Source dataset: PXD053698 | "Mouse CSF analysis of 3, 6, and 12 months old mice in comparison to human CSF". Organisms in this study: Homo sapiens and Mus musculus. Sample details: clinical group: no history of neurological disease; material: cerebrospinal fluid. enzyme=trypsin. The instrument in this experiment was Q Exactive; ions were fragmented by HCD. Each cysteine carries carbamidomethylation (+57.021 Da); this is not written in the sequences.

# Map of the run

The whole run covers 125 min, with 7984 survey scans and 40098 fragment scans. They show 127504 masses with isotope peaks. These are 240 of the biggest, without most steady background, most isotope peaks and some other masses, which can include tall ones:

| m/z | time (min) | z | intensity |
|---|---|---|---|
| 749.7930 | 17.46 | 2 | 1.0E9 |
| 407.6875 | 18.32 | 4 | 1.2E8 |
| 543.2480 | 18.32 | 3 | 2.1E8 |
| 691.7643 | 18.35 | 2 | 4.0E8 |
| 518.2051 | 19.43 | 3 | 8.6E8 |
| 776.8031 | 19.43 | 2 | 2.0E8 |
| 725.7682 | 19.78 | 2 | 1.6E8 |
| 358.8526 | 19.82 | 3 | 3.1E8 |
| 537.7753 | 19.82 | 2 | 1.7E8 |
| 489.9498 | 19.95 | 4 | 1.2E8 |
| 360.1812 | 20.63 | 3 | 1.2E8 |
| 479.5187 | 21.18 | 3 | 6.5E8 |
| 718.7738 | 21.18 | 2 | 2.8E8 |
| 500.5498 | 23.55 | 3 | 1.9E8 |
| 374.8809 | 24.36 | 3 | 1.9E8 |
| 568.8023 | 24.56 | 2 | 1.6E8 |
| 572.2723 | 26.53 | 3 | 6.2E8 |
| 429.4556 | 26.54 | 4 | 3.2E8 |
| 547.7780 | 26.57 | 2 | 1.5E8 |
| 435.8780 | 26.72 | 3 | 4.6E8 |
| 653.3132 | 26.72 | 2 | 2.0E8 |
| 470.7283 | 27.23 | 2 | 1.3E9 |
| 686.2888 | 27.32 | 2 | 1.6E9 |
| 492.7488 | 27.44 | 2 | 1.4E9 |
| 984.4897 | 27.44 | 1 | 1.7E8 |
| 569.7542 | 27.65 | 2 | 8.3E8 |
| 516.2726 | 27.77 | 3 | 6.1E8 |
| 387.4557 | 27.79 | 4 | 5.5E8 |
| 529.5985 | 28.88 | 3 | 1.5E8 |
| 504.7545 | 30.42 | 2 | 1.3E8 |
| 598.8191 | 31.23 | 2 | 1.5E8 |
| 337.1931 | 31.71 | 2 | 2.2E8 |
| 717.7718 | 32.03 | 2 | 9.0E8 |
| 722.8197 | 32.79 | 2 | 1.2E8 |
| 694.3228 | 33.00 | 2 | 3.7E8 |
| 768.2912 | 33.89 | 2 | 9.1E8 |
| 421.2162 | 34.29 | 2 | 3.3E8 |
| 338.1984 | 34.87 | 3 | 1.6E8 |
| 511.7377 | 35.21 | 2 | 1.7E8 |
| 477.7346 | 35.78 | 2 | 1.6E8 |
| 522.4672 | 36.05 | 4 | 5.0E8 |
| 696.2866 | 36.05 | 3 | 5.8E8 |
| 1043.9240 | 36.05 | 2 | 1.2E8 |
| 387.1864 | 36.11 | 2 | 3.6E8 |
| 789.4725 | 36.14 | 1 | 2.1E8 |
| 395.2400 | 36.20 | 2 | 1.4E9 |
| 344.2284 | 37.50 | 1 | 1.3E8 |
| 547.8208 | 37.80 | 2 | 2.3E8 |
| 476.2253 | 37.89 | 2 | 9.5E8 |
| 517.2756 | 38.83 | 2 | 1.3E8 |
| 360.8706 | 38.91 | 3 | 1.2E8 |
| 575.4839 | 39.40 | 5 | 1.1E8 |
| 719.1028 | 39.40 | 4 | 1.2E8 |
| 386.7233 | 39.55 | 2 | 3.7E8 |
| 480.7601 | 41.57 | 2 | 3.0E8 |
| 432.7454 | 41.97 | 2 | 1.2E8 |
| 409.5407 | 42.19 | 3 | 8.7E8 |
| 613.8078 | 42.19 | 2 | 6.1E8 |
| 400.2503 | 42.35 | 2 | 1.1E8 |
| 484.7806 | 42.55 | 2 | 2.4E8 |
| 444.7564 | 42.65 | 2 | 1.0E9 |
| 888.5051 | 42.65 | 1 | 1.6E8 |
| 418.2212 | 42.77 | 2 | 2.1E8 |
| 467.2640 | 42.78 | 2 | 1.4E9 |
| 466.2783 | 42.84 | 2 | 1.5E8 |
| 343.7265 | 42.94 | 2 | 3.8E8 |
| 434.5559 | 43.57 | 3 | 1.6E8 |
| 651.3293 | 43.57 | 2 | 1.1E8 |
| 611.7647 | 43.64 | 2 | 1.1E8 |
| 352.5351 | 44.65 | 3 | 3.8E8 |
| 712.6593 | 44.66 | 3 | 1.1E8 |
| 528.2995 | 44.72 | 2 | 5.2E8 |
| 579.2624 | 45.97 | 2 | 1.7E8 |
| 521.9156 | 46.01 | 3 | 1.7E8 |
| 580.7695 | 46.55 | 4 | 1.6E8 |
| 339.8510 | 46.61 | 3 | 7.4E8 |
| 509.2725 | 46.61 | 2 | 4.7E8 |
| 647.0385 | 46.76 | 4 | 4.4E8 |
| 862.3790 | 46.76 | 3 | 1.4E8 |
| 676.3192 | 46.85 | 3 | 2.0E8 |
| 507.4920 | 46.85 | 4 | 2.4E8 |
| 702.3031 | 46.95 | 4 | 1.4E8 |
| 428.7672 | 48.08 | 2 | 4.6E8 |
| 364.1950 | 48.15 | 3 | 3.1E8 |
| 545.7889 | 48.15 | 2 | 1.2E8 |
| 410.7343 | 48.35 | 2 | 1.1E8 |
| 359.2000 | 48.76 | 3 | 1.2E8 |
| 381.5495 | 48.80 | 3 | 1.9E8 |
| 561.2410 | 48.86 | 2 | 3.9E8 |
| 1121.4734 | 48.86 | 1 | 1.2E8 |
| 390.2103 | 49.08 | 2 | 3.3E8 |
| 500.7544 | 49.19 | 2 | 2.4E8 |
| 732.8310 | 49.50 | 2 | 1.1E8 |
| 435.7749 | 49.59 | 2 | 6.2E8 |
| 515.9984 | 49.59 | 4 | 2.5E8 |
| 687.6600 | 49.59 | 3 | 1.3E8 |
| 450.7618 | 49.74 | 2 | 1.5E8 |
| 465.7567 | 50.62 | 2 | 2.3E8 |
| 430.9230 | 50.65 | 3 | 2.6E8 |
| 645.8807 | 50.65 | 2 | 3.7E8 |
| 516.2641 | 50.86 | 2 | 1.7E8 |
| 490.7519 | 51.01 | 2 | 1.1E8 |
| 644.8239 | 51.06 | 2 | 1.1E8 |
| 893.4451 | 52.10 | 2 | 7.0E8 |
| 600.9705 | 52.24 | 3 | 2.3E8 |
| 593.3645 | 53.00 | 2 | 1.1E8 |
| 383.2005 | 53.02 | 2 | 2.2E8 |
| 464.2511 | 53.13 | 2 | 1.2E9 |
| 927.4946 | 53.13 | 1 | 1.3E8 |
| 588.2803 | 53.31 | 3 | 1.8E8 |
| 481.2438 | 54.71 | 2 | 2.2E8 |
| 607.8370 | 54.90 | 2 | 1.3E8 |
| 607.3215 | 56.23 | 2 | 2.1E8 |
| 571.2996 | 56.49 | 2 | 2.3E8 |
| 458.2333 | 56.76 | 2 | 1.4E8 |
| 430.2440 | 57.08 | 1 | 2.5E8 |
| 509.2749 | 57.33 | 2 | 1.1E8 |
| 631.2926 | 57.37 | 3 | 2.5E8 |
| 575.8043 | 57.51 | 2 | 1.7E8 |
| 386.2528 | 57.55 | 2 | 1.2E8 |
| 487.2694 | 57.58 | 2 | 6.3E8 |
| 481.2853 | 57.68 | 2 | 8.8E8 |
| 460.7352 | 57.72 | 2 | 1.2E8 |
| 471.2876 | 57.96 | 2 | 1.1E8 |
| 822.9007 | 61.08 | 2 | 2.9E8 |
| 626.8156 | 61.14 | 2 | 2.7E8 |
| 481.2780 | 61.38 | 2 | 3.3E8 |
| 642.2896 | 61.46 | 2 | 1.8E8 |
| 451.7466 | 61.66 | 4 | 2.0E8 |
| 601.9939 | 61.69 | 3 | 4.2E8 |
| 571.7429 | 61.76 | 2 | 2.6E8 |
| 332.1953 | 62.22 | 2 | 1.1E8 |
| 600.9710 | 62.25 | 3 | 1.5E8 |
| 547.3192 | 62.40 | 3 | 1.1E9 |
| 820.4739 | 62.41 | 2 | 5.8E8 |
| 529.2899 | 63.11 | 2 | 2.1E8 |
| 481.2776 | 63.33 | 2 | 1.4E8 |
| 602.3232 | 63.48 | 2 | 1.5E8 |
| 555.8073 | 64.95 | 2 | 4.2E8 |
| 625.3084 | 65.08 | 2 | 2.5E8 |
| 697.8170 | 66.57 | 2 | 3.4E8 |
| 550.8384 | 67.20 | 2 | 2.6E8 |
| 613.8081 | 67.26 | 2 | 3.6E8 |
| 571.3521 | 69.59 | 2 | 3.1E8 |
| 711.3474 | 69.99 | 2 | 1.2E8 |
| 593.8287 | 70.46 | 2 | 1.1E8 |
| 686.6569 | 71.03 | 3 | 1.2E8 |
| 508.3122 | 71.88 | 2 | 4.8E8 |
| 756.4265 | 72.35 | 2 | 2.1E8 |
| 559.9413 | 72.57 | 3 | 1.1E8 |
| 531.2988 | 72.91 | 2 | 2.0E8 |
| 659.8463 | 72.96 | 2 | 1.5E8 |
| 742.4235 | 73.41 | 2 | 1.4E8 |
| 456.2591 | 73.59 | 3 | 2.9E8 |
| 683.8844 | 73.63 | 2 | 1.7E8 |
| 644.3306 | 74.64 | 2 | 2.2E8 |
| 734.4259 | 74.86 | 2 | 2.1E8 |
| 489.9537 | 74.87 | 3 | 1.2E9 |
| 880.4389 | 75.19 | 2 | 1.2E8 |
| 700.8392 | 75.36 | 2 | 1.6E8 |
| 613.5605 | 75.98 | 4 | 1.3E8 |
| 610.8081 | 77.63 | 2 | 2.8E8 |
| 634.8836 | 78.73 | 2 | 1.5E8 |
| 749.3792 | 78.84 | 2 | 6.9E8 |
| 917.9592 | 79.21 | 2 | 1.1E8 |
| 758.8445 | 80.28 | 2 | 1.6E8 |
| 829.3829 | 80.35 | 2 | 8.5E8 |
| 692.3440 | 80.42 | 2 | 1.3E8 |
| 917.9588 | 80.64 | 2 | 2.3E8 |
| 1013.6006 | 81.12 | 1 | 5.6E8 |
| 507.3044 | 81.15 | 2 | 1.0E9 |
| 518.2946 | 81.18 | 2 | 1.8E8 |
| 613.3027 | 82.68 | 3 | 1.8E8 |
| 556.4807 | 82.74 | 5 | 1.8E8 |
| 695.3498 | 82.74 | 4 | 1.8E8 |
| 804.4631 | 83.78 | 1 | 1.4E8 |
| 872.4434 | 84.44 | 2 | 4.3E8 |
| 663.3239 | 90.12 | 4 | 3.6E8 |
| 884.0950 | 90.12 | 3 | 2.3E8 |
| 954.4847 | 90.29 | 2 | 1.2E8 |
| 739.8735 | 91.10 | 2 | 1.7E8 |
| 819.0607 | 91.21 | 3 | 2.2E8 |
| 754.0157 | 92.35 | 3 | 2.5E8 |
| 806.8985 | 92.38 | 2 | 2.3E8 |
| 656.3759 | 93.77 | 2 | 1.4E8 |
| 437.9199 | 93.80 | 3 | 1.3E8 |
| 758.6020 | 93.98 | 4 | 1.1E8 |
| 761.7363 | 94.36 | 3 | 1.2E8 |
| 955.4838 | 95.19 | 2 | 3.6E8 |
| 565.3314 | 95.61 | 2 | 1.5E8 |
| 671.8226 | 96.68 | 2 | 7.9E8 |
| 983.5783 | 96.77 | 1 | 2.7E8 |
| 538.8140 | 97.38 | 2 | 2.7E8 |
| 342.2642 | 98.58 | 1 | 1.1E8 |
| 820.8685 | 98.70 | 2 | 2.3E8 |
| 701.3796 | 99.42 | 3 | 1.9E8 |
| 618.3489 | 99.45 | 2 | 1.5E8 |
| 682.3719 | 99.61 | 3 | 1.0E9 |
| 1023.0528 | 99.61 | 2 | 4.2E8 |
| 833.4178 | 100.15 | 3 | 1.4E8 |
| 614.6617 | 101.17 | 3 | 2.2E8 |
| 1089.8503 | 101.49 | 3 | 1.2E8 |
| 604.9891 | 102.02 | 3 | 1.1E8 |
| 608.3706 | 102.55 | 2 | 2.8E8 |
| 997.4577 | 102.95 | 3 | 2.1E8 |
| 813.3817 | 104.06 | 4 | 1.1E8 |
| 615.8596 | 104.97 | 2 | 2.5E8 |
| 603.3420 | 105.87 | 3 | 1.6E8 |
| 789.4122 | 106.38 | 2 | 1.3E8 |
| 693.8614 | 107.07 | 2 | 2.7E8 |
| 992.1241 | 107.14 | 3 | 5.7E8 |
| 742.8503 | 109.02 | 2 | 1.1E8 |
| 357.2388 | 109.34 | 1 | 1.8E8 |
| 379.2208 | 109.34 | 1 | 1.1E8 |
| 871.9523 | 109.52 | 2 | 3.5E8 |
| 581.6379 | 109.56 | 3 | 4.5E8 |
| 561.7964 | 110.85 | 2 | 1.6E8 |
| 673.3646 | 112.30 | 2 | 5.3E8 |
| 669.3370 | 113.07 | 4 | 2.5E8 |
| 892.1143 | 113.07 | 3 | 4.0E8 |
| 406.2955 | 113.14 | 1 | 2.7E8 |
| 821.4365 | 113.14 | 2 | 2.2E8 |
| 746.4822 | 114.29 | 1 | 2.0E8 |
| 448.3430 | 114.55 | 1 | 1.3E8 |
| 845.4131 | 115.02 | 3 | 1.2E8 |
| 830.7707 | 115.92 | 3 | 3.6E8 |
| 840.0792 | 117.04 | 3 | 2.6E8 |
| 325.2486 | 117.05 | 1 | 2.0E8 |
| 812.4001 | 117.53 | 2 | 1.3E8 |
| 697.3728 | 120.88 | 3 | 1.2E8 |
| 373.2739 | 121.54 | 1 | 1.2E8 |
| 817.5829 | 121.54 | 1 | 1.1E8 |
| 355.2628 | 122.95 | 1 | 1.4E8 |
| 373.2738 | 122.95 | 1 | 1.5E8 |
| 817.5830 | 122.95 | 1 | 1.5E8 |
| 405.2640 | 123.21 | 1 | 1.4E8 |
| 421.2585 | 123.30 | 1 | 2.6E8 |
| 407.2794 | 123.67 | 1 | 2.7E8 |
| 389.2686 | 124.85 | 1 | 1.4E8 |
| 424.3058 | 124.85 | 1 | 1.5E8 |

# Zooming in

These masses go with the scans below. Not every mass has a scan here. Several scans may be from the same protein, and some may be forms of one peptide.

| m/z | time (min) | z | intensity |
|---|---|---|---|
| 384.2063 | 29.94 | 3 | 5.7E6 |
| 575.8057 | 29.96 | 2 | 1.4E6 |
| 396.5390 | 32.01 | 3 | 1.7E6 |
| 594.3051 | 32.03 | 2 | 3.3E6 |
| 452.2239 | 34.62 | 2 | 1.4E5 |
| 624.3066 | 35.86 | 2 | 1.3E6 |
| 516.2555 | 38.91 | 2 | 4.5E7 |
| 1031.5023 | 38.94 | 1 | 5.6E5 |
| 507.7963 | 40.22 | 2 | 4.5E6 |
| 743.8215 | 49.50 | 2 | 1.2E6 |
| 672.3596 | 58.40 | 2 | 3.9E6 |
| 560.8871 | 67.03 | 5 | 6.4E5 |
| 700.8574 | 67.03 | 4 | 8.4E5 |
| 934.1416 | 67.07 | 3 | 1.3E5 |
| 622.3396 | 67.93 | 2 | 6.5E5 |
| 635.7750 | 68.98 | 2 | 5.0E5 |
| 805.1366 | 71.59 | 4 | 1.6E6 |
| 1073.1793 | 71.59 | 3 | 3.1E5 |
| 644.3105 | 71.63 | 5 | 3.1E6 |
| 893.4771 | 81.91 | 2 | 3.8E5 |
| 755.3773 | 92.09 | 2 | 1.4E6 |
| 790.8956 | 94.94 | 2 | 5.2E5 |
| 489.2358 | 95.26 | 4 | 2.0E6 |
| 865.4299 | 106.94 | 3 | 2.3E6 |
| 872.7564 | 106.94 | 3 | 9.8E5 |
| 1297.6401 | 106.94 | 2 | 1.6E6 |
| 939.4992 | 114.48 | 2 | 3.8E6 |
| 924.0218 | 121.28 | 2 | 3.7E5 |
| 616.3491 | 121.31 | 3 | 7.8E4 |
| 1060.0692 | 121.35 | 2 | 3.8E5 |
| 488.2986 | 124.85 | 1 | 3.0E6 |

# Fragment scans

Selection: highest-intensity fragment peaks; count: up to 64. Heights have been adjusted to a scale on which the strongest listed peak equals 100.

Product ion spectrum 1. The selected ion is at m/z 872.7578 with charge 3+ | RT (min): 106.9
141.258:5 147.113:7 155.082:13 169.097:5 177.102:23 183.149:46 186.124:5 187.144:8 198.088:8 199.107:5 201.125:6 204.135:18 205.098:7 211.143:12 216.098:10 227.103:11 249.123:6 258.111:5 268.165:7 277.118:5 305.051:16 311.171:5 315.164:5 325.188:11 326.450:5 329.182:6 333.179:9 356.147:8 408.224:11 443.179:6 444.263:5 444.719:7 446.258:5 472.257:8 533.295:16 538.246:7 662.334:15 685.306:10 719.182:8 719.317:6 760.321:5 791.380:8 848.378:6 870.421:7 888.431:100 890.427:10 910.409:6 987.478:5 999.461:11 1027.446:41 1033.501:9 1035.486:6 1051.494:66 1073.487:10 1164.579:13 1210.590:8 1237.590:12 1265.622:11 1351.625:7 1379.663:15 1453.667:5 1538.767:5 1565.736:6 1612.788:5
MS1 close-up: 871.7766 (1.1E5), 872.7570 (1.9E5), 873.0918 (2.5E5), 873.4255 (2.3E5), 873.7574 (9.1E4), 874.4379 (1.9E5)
Suggested sequence: GFGPIFEEQPINTIYPEESLEGK + a sodium ion in place of a proton (+21.982 Da) (site open)
Probability correct: 0.90
Other possibilities: none in contention
Source protein: Contactin-1 (CNTN1, Q12860)
Peak identities: y8 = 888.43, y9 = 1051.49, internal-PI-CO = 183.15, b9 = 1027.45, a2 = 177.10, y2 = 204.14, y5 = 533.30, y6 = 662.33, y12 = 1379.66, internal-GP = 155.08, y10 = 1164.58, b11 = 1237.59, internal-PI = 211.14, internal-PIN = 325.19, y17++ = 999.46, y11 = 1265.62, internal-PE = 227.10, internal-NT = 216.10, internal-PEESLE = 685.31, y9-H2O = 1033.50, y3 = 333.18, internal-PEE = 356.15, internal-NT-H2O = 198.09, b5 = 472.26, y7 = 791.38, internal-GPI = 268.17, y8++ = 444.72, y1 = 147.11, b2 = 205.10, y8-H2O = 870.42, b12 = 1351.63, internal-SL = 201.13, b14 = 1565.74, internal-PEES = 443.18, internal-INT = 329.18, internal-INT-H2O = 311.17, internal-PE-CO = 199.11, y4 = 446.26, y3-H2O = 315.16, a5 = 444.26, y2-H2O = 186.12

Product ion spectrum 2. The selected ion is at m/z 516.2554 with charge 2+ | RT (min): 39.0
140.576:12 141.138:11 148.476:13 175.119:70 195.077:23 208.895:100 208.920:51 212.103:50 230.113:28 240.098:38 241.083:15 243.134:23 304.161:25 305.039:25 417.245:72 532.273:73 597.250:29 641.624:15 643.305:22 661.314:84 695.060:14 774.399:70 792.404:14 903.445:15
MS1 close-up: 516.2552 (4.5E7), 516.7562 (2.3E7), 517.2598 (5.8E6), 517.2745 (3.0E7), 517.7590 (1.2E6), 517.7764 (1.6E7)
Suggested sequence: QELEDLER
Probability correct: 0.99
Other possibilities: none in contention
Source protein: Dickkopf-related protein 3 (DKK3, Q9UBP4)
Peak identities: y5 = 661.31, y4 = 532.27, y3 = 417.25, y6 = 774.40, y1 = 175.12, b2-H2O = 240.10, b5-H2O = 597.25, a2 = 230.11, y2 = 304.16, internal-EL = 243.13, y5-H2O = 643.31, b2-NH3 = 241.08, y7 = 903.45

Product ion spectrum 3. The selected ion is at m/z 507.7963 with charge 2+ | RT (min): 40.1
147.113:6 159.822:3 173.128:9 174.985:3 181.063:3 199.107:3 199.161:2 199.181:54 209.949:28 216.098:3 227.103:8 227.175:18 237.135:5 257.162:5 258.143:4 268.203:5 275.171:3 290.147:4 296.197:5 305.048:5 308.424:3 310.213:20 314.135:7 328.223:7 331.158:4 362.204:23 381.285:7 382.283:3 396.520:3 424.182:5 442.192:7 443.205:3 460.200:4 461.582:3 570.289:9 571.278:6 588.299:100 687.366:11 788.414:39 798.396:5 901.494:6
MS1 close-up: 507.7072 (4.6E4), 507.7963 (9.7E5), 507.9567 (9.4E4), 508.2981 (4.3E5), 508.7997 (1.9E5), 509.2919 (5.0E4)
Suggested sequence: ILTVPESQK
Probability correct: 0.99
Other possibilities: none in contention
Source protein: ATP-binding cassette sub-family A member 2 (ABCA2, Q9BZC7)
Peak identities: y5 = 588.30, a2 = 199.18, y7 = 788.41, y3 = 362.20, b3-H2O = 310.21, b2 = 227.18, y6 = 687.37, y5-H2O = 570.29, internal-PE = 227.10, b3 = 328.22, internal-PES = 314.14, internal-PESQ = 442.19, y8 = 901.49, y1 = 147.11, y2-H2O = 257.16, y2-NH3 = 258.14, internal-SQ = 216.10, y2 = 275.17, internal-PE-CO = 199.11

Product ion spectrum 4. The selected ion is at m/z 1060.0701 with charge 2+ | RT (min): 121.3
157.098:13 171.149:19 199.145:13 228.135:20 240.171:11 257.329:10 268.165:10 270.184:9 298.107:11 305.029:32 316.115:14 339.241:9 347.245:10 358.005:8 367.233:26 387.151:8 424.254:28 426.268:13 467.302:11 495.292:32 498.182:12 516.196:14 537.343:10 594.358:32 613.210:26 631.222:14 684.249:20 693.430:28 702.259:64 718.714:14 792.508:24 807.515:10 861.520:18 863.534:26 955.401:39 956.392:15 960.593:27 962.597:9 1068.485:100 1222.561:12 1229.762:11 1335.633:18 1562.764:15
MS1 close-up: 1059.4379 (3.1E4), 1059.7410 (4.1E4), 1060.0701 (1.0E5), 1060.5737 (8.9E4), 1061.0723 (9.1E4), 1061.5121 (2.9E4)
Suggested sequence: EGEEADAPGVIPGIVGAVVVAVA
Probability correct: 0.90
Other possibilities: none in contention
Source protein: CD99 antigen (CD99, P14209)
Peak identities: b11 = 1068.49, b7 = 702.26, b10 = 955.40, internal-PGIVGA = 495.29, internal-PGIVG = 424.25, internal-PGVI = 367.23, b6-H2O = 613.21, b7-H2O = 684.25, internal-VGA = 228.14, internal-VV-CO = 171.15, b14 = 1335.63, b17 = 1562.76, b5 = 516.20, b3 = 316.12, b6 = 631.22, internal-GV = 157.10, internal-VV = 199.15, b5-H2O = 498.18, b13 = 1222.56, b3-H2O = 298.11, internal-IPG = 268.17, internal-GVI = 270.18, internal-GEEA = 387.15

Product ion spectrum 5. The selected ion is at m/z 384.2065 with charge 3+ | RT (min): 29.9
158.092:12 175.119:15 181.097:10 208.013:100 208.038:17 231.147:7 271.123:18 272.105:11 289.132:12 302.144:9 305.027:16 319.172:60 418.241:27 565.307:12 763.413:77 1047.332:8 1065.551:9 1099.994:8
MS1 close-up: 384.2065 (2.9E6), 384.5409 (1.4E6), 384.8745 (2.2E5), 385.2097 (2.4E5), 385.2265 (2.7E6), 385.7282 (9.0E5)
Suggested sequence: VCKPTFVGSR
Probability correct: 0.99
Other possibilities: none in contention
Source protein: Dickkopf-related protein 3 (DKK3, Q9UBP4)
Peak identities: y7 = 763.41, y3 = 319.17, y4 = 418.24, y1 = 175.12, y5 = 565.31, y1-NH3 = 158.09, internal-CK = 289.13, y3-NH3 = 302.14

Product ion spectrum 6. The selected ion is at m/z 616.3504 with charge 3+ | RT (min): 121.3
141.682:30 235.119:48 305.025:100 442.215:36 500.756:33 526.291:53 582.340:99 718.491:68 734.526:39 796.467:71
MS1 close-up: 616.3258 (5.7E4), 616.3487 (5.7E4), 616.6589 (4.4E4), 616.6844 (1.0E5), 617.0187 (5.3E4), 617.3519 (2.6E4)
Suggested sequence: VPTVEPLDSLTLFLFR
Probability correct: 0.60
Other possibilities: none in contention
Source protein: Intercellular adhesion molecule 2 (ICAM2, P13598), if the peptide is right
Peak identities: y4 = 582.34, y6 = 796.47, b5 = 526.29

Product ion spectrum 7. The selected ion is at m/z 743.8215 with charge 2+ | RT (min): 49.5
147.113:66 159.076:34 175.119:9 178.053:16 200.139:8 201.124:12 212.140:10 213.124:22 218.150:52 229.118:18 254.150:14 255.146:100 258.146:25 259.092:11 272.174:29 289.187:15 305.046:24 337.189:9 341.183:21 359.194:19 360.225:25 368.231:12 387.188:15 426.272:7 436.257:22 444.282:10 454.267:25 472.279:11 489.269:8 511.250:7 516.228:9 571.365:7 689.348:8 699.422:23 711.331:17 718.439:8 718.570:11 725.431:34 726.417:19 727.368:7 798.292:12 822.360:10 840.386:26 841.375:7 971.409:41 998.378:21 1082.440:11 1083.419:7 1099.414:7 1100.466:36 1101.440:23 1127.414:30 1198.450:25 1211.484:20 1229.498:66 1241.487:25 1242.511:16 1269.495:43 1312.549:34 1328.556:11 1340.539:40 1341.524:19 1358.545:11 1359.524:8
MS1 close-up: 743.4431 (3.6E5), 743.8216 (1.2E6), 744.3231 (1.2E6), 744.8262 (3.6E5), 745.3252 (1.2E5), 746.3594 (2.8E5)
Suggested sequence: SAVEEMEAEEAAAK plus a sodium ion in place of a proton (+21.982 Da), site not determined
Probability correct: 0.90
Other possibilities: none in contention
Source protein: Dickkopf-related protein 3 (DKK3, Q9UBP4)
Peak identities: y11 = 1229.50, y1 = 147.11, y2 = 218.15, b12 = 1269.50, y9 = 971.41, b13 = 1340.54, y10 = 1100.47, b2 = 159.08, b10 = 1127.41, y8 = 840.39, b11 = 1198.45, b3 = 258.15, y4 = 360.23, b9 = 998.38, y11-H2O = 1211.48, a4 = 359.19, internal-VE = 229.12, b4 = 387.19, y3 = 289.19, y2-NH3 = 201.12, b7 = 798.29, y10-H2O = 1082.44, internal-EE = 259.09, y12 = 1328.56, y8-H2O = 822.36, b5 = 516.23, y5 = 489.27, y2-H2O = 200.14, y7 = 689.35, y10-NH3 = 1083.42

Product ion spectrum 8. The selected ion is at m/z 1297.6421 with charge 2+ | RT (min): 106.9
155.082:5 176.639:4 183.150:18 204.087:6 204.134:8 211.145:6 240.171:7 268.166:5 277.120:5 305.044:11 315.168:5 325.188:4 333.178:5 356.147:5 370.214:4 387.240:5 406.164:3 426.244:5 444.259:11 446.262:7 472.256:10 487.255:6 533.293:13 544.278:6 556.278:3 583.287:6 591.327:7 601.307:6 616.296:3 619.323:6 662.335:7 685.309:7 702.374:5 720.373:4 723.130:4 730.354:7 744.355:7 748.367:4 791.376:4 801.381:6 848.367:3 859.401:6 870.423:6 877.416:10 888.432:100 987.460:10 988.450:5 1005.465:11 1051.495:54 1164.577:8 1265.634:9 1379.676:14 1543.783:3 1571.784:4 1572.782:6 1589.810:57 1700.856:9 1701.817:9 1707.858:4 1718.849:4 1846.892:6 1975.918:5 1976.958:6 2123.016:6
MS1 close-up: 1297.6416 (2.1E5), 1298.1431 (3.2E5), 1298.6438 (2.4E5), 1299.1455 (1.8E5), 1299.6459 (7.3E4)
Relative to scan 1, the neutral mass is about 21.98 Da lighter. Shared peaks include that scan's y5, y6, y7, y8, y9, y10, y11 and y12. Moved by the same mass: scan 1's b9 to 1005.47, b14 to 1543.78.
Suggested sequence: GFGPIFEEQPINTIYPEESLEGK
Probability correct: 0.99
Other possibilities: none in contention
Source protein: Contactin-1 (CNTN1, Q12860)
Peak identities: y8 = 888.43, y14 = 1589.81, y9 = 1051.50, internal-PI-CO = 183.15, y12 = 1379.68, y5 = 533.29, b9 = 1005.47, a5 = 444.26, b9-H2O = 987.46, b5 = 472.26, b8 = 877.42, y11 = 1265.63, y15-NH3 = 1700.86, y2 = 204.13, y10 = 1164.58, y4 = 446.26, y6 = 662.34, a6 = 591.33, internal-PEESLE = 685.31, internal-PIFEEQ = 744.36, b7-H2O = 730.35, b6 = 619.32, y16 = 1846.89, internal-PI = 211.15, y8-H2O = 870.42, y14-NH3 = 1572.78, internal-PIFE = 487.26, b6-H2O = 601.31, b8-H2O = 859.40, y18 = 2123.02, b9-NH3 = 988.45, internal-GPI = 268.17, y3-H2O = 315.17, y3 = 333.18, internal-FE = 277.12, internal-PEE = 356.15, internal-GP = 155.08, b7 = 748.37, a7 = 720.37, y7 = 791.38, internal-PIN = 325.19, y14-H2O = 1571.78, internal-FEE = 406.16, internal-PIFEE = 616.30, b14 = 1543.78

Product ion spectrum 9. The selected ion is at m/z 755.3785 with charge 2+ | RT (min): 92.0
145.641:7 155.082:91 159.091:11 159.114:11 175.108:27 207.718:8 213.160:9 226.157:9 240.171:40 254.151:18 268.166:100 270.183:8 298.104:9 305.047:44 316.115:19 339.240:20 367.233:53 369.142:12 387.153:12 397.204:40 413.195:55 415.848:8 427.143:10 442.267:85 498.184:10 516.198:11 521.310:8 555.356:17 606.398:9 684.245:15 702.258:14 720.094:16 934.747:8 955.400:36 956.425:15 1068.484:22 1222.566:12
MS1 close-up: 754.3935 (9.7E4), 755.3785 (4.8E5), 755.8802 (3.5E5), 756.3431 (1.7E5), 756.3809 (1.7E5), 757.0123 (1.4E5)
Against scan 4, this peptide measures about 609.38 Da lighter. Recurring here: scan 4's b3, b5, b7, b10, b11 and b13.
Suggested sequence: EGEEADAPGVIPGIVG
Probability correct: 0.90
Other possibilities: none in contention
Source protein: CD99 antigen (CD99, P14209)
Peak identities: internal-IPG = 268.17, y5 = 442.27, internal-PGVI = 367.23, b10 = 955.40, y2 = 175.11, b11 = 1068.48, b3 = 316.12, internal-PGV = 254.15, y6 = 555.36, b7-H2O = 684.25, b7 = 702.26, b13 = 1222.57, internal-GEEA = 387.15, b5 = 516.20, b4-H2O = 427.14, b5-H2O = 498.18, b3-H2O = 298.10, y3-H2O = 270.18, internal-PGVIPG = 521.31

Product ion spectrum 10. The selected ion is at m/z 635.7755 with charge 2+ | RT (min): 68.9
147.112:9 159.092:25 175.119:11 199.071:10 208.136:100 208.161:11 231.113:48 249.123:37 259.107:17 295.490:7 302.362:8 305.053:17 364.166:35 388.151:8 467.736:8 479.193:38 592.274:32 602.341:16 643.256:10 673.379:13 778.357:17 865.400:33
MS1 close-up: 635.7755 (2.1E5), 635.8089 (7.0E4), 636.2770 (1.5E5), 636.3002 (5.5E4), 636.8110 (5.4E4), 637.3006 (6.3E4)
Suggested sequence: EFESWIDGCK
Probability correct: 0.99
Other possibilities: none in contention
Source protein: Protein kinase C-binding protein NELL2 (NELL2, Q99435)
Peak identities: y4 = 479.19, a2 = 249.12, y3 = 364.17, y7 = 865.40, y5 = 592.27, imm W = 159.09, b2-H2O = 259.11, y6 = 778.36, y1 = 147.11, b3-H2O = 388.15

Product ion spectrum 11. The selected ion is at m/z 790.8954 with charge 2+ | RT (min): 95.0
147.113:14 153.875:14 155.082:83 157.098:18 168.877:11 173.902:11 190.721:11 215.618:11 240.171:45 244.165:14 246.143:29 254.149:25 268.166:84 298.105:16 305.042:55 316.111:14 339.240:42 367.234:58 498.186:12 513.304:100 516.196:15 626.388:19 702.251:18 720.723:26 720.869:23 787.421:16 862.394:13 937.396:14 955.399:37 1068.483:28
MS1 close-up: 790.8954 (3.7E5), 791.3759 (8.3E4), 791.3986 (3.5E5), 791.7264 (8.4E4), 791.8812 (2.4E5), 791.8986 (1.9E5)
Against scan 9, the neutral mass is about 71.03 Da heavier. The peaks in common include that scan's b3, b5, b7, b10 and b11. Moved by the same mass: scan 9's y2 to 246.14 (y3 here), y5 to 513.30 (y6 here), y6 to 626.39 (y7 here).
Suggested sequence: EGEEADAPGVIPGIVGA
Probability correct: 0.90
Other possibilities: none in contention
Source protein: CD99 antigen (CD99, P14209)
Peak identities: y6 = 513.30, internal-IPG = 268.17, internal-PGVI = 367.23, b10 = 955.40, y3 = 246.14, b11 = 1068.48, internal-PGV = 254.15, y7 = 626.39, b7 = 702.25, b3-H2O = 298.11, b5 = 516.20, b3 = 316.11, b10-H2O = 937.40, b5-H2O = 498.19

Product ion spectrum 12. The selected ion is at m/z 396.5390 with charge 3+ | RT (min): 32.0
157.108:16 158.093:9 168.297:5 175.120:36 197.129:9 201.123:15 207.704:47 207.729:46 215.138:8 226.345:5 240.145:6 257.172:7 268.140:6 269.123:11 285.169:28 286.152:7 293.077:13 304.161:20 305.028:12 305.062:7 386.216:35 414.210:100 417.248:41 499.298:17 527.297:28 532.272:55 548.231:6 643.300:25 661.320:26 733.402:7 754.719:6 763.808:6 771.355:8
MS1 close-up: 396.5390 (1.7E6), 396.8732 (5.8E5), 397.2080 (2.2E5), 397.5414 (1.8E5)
Compared with scan 2, the neutral mass is about 156.10 Da heavier. The peaks in common include that scan's y1, y2, y3, y4 and y5.
Suggested sequence: RQELEDLER
Probability correct: 0.99
Other possibilities: none in contention
Source protein: Dickkopf-related protein 3 (DKK3, Q9UBP4)
Peak identities: b3 = 414.21, y4 = 532.27, y3 = 417.25, y1 = 175.12, a3 = 386.22, b2 = 285.17, b4 = 527.30, y5 = 661.32, y5-H2O = 643.30, y2 = 304.16, a4 = 499.30, y1-H2O = 157.11, y1-NH3 = 158.09, b6 = 771.36, y2-H2O = 286.15, a2 = 257.17, b2-NH3 = 268.14

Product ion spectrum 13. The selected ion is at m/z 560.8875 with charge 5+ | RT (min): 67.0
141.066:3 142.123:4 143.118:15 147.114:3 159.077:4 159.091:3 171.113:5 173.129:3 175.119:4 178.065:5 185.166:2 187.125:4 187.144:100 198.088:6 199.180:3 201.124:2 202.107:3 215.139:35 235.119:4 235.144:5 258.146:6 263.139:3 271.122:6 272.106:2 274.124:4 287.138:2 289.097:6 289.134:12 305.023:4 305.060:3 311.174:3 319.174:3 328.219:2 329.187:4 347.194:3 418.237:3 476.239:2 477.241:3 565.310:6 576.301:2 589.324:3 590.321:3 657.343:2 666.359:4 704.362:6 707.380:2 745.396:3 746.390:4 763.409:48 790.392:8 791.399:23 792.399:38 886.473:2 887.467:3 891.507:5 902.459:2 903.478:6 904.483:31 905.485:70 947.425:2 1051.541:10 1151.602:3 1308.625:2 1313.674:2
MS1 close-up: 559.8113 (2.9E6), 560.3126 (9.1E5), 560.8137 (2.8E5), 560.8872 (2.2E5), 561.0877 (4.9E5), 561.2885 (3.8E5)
Against scan 5, this peptide measures about 1649.80 Da heavier. Recurring here: that scan's y1, y3, y4, y5 and y7.
Suggested sequence: ASGLLCQPHSHSLVYVCKPTFVGSR
Probability correct: 0.90
Other possibilities: none in contention
Source protein: Dickkopf-related protein 3 (DKK3, Q9UBP4)
Peak identities: y7 = 763.41, y9 = 1051.54, y5 = 565.31, internal-SGL = 258.15, b3-H2O = 198.09, y8 = 891.51, b2 = 159.08, b4 = 329.19, y6 = 666.36, y1 = 175.12, y7-NH3 = 746.39, y4 = 418.24, y3 = 319.17, b4-H2O = 311.17, b2-H2O = 141.07, y7-H2O = 745.40, y11++ = 657.34, y11 = 1313.67

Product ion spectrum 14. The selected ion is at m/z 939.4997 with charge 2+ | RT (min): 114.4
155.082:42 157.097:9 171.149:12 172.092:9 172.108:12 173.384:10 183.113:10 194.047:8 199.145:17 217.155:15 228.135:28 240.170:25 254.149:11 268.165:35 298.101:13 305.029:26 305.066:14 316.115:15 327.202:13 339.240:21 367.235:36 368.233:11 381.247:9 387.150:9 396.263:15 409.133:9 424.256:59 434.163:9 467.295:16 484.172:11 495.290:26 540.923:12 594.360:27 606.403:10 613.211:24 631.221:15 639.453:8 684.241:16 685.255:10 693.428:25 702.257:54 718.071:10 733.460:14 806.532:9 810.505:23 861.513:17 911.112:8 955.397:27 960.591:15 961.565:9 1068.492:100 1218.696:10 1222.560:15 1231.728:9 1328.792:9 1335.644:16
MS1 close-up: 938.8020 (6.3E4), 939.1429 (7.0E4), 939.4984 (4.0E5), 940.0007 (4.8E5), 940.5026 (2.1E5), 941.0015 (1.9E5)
Compared with scan 4, this peptide measures about 241.14 Da lighter. The peaks in common include that scan's b3, b6, b7, b10, b11, b13 and b14.
Suggested sequence: EGEEADAPGVIPGIVGAVVV
Probability correct: 0.90
Other possibilities: none in contention
Source protein: CD99 antigen (CD99, P14209)
Peak identities: b11 = 1068.49, internal-PGIVG = 424.26, b7 = 702.26, internal-PGVI = 367.24, internal-IPG = 268.17, internal-VGA = 228.14, b10 = 955.40, internal-PGIVGA = 495.29, b6-H2O = 613.21, y9 = 810.51, y2-H2O = 199.15, b7-H2O = 684.24, b14 = 1335.64, b13 = 1222.56, b3 = 316.12, b6 = 631.22, y2 = 217.16, internal-GIVG = 327.20, b3-H2O = 298.10, internal-PGV = 254.15, internal-GEEA = 387.15

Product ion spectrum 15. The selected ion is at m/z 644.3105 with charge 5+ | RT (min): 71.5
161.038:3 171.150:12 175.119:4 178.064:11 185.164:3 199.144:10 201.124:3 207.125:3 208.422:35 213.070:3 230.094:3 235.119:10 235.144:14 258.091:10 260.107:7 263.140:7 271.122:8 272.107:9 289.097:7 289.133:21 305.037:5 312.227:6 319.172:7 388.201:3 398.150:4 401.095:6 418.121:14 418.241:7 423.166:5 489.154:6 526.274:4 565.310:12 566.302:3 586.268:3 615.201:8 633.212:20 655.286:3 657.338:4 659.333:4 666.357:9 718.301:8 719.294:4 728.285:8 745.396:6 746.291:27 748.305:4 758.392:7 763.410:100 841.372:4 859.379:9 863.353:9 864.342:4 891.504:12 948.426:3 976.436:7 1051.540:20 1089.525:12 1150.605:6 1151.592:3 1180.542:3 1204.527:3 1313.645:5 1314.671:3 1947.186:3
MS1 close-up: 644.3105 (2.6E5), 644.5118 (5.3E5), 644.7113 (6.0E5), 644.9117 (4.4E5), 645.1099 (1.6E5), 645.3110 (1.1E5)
Against scan 13, this peptide measures about 417.12 Da heavier. Recurring here: that scan's y3, y4, y5, y6, y7, y8, y9 and y11++. Moved by the same mass: that scan's b4 to 746.29 (b7 here).
Suggested sequence: CPCASGLLCQPHSHSLVYVCKPTFVGSR
Probability correct: 0.99
Other possibilities: none in contention
Source protein: Dickkopf-related protein 3 (DKK3, Q9UBP4)
Peak identities: y7 = 763.41, b7 = 746.29, internal-CK = 289.13, y9 = 1051.54, b6 = 633.21, internal-VY-CO = 235.14, b3 = 418.12, y8 = 891.50, y5 = 565.31, internal-PH = 235.12, b2 = 258.09, b8 = 859.38, y6 = 666.36, b6-H2O = 615.20, a7 = 718.30, b7-H2O = 728.29, internal-VC = 260.11, y4 = 418.24, y3 = 319.17, internal-CQ = 289.10, internal-VY = 263.14, y7-H2O = 745.40, b4 = 489.15, y10 = 1150.61, y9++ = 526.27, y1 = 175.12, y11++ = 657.34, b8-H2O = 841.37, internal-SL = 201.12, a2 = 230.09, internal-PH-CO = 207.13, internal-PCASGL = 586.27, internal-VCK = 388.20

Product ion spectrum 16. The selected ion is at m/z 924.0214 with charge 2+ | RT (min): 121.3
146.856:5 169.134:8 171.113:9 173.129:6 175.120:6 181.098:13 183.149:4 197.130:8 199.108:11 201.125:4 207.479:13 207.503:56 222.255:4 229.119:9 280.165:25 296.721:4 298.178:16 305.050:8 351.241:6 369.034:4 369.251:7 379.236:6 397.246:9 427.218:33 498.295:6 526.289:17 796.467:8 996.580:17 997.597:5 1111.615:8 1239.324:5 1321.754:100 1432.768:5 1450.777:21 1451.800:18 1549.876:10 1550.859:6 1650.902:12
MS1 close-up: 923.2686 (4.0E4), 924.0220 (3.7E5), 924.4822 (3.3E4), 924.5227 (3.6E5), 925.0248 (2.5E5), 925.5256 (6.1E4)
Suggested sequence: VPTVEPLDSLTLFLFR
Probability correct: 0.99
Other possibilities: none in contention
Source protein: Intercellular adhesion molecule 2 (ICAM2, P13598)
Peak identities: y11 = 1321.75, internal-PTVE = 427.22, b3-H2O = 280.17, y12 = 1450.78, y8 = 996.58, b5 = 526.29, b3 = 298.18, internal-PT-H2O = 181.10, y14 = 1650.90, internal-PT = 199.11, y13 = 1549.88, b4 = 397.25, internal-PT-CO = 171.11, internal-VE = 229.12, a2 = 169.13, y9 = 1111.62, b2 = 197.13, y6 = 796.47, a4 = 369.25, b4-H2O = 379.24, internal-TV-CO = 173.13, a5 = 498.30, y1 = 175.12, y12-H2O = 1432.77, internal-TV = 201.13

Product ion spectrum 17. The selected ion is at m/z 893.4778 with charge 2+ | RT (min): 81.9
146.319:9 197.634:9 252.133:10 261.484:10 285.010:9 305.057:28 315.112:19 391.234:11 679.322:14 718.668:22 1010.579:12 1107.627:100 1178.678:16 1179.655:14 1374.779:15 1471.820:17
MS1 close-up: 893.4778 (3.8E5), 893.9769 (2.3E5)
Suggested sequence: CGPPPVAPPAAVAAVAGGAR
Probability correct: 0.90
Other possibilities: none in contention
Source protein: Insulin-like growth factor-binding protein 2 (IGFBP2, P18065)
Peak identities: y13 = 1107.63, b3 = 315.11, y17 = 1471.82, y14 = 1178.68, y16 = 1374.78, b7 = 679.32, y12 = 1010.58, internal-PPPV = 391.23, internal-GPP = 252.13

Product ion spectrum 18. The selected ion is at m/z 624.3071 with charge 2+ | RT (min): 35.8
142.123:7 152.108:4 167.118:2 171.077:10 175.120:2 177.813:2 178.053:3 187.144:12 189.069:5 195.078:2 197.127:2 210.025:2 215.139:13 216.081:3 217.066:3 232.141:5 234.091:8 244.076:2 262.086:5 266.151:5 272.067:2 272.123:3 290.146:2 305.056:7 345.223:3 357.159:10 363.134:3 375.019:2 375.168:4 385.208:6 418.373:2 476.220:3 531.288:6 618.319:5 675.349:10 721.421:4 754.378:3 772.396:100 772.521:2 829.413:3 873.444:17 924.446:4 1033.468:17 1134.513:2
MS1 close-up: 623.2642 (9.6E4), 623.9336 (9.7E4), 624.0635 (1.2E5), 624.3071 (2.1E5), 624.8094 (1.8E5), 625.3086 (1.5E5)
Suggested sequence: LTCTPGSGELGR
Probability correct: 0.99
Other possibilities: none in contention
Source protein: ATP-binding cassette sub-family A member 2 (ABCA2, Q9BZC7)
Peak identities: y8 = 772.40, y9 = 873.44, y10 = 1033.47, b2 = 215.14, a2 = 187.14, b3-H2O = 357.16, y7 = 675.35, internal-TC-CO = 234.09, y5 = 531.29, internal-TC = 262.09, y6 = 618.32, y2 = 232.14, b3 = 375.17, y3 = 345.22, internal-TCT = 363.13, y8-H2O = 754.38, b4 = 476.22, y1 = 175.12, y11 = 1134.51, internal-TC-H2O = 244.08, b2-H2O = 197.13

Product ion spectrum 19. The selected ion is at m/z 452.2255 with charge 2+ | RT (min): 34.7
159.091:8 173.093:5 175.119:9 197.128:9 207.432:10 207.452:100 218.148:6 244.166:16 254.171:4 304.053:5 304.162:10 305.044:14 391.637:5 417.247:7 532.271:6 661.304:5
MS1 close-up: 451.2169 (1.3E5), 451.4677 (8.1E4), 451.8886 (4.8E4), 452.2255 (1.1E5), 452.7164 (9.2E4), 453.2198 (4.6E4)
Relative to scan 2, this peptide measures about 128.06 Da lighter. The peaks in common include that scan's y1, y2, y3 and y4.
Suggested sequence: ELEDLER
Probability correct: 0.99
Other possibilities: none in contention
Source protein: Dickkopf-related protein 3 (DKK3, Q9UBP4)
Peak identities: y2 = 304.16, y1 = 175.12, y3 = 417.25, y4 = 532.27

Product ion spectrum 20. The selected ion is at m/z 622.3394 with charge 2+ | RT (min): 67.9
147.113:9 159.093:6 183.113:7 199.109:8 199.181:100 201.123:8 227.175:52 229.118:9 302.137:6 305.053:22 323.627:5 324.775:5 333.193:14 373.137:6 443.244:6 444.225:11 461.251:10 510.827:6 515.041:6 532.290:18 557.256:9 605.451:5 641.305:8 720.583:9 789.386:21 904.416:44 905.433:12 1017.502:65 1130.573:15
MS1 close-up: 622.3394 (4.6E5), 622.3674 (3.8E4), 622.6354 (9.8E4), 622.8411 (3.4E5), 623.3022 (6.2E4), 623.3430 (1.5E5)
Suggested sequence: ILLDEQAQWK
Probability correct: 0.99
Other possibilities: none in contention
Source protein: Intercellular adhesion molecule 2 (ICAM2, P13598)
Peak identities: a2 = 199.18, y8 = 1017.50, b2 = 227.18, y7 = 904.42, y6 = 789.39, y4 = 532.29, y9 = 1130.57, y2 = 333.19, y3-NH3 = 444.23, y3 = 461.25, y1 = 147.11, internal-LD = 229.12, internal-LD-CO = 201.12, internal-DEQ = 373.14, imm W = 159.09, y3-H2O = 443.24

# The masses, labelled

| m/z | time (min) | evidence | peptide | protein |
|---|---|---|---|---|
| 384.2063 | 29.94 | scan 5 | VCKPTFVGSR | DKK3 |
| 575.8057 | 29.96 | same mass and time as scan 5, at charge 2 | VCKPTFVGSR | DKK3 |
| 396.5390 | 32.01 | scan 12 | RQELEDLER | DKK3 |
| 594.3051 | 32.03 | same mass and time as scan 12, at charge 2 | RQELEDLER | DKK3 |
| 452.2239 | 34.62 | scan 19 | ELEDLER | DKK3 |
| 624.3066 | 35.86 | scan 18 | LTCTPGSGELGR | ABCA2 |
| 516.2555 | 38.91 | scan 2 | QELEDLER | DKK3 |
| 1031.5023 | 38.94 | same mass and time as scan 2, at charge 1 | QELEDLER | DKK3 |
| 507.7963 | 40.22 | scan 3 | ILTVPESQK | ABCA2 |
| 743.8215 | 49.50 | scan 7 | SAVEEMEAEEAAAK, carrying a sodium ion in place of a proton (+21.982 Da) at an undetermined site | DKK3 |
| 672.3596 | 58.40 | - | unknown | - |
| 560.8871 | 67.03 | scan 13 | ASGLLCQPHSHSLVYVCKPTFVGSR | DKK3 |
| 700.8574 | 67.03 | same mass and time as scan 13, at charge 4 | ASGLLCQPHSHSLVYVCKPTFVGSR | DKK3 |
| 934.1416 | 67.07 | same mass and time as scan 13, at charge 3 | ASGLLCQPHSHSLVYVCKPTFVGSR | DKK3 |
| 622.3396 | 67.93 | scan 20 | ILLDEQAQWK | ICAM2 |
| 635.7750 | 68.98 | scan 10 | EFESWIDGCK | NELL2 |
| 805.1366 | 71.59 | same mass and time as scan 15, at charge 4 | CPCASGLLCQPHSHSLVYVCKPTFVGSR | DKK3 |
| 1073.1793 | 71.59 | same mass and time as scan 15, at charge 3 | CPCASGLLCQPHSHSLVYVCKPTFVGSR | DKK3 |
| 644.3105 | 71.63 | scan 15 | CPCASGLLCQPHSHSLVYVCKPTFVGSR | DKK3 |
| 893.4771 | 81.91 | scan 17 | CGPPPVAPPAAVAAVAGGAR | IGFBP2 |
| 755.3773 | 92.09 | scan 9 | EGEEADAPGVIPGIVG | CD99 |
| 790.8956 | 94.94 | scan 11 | EGEEADAPGVIPGIVGA | CD99 |
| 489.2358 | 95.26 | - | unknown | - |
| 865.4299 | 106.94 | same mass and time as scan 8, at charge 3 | GFGPIFEEQPINTIYPEESLEGK | CNTN1 |
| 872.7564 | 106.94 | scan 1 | GFGPIFEEQPINTIYPEESLEGK plus a sodium ion in place of a proton (+21.982 Da), site not determined | CNTN1 |
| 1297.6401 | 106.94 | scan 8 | GFGPIFEEQPINTIYPEESLEGK | CNTN1 |
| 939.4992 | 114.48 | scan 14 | EGEEADAPGVIPGIVGAVVV | CD99 |
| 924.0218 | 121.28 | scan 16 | VPTVEPLDSLTLFLFR | ICAM2 |
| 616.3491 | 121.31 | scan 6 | VPTVEPLDSLTLFLFR (uncertain) | ICAM2, if the peptide is right |
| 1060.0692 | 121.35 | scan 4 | EGEEADAPGVIPGIVGAVVVAVA | CD99 |
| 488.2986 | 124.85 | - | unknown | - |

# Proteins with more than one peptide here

- Scans 2, 5, 7, 12, 13, 15 and 19: 7 peptides of Dickkopf-related protein 3 (DKK3, Q9UBP4). These scans cover residues 67-80, 265-292 and 318-326 of its 350 residues.
- Scans 3 and 18: 2 peptides of ATP-binding cassette sub-family A member 2 (ABCA2, Q9BZC7). These scans cover residues 237-257 of its 2435 residues.
- Scans 4, 9, 11 and 14: 4 peptides of CD99 antigen (CD99, P14209). These scans cover residues 117-139 of its 185 residues.
- Scans 16 and 20: 2 peptides of Intercellular adhesion molecule 2 (ICAM2, P13598). These scans cover residues 67-76 and 136-151 of its 275 residues. Scan 6 may belong here too.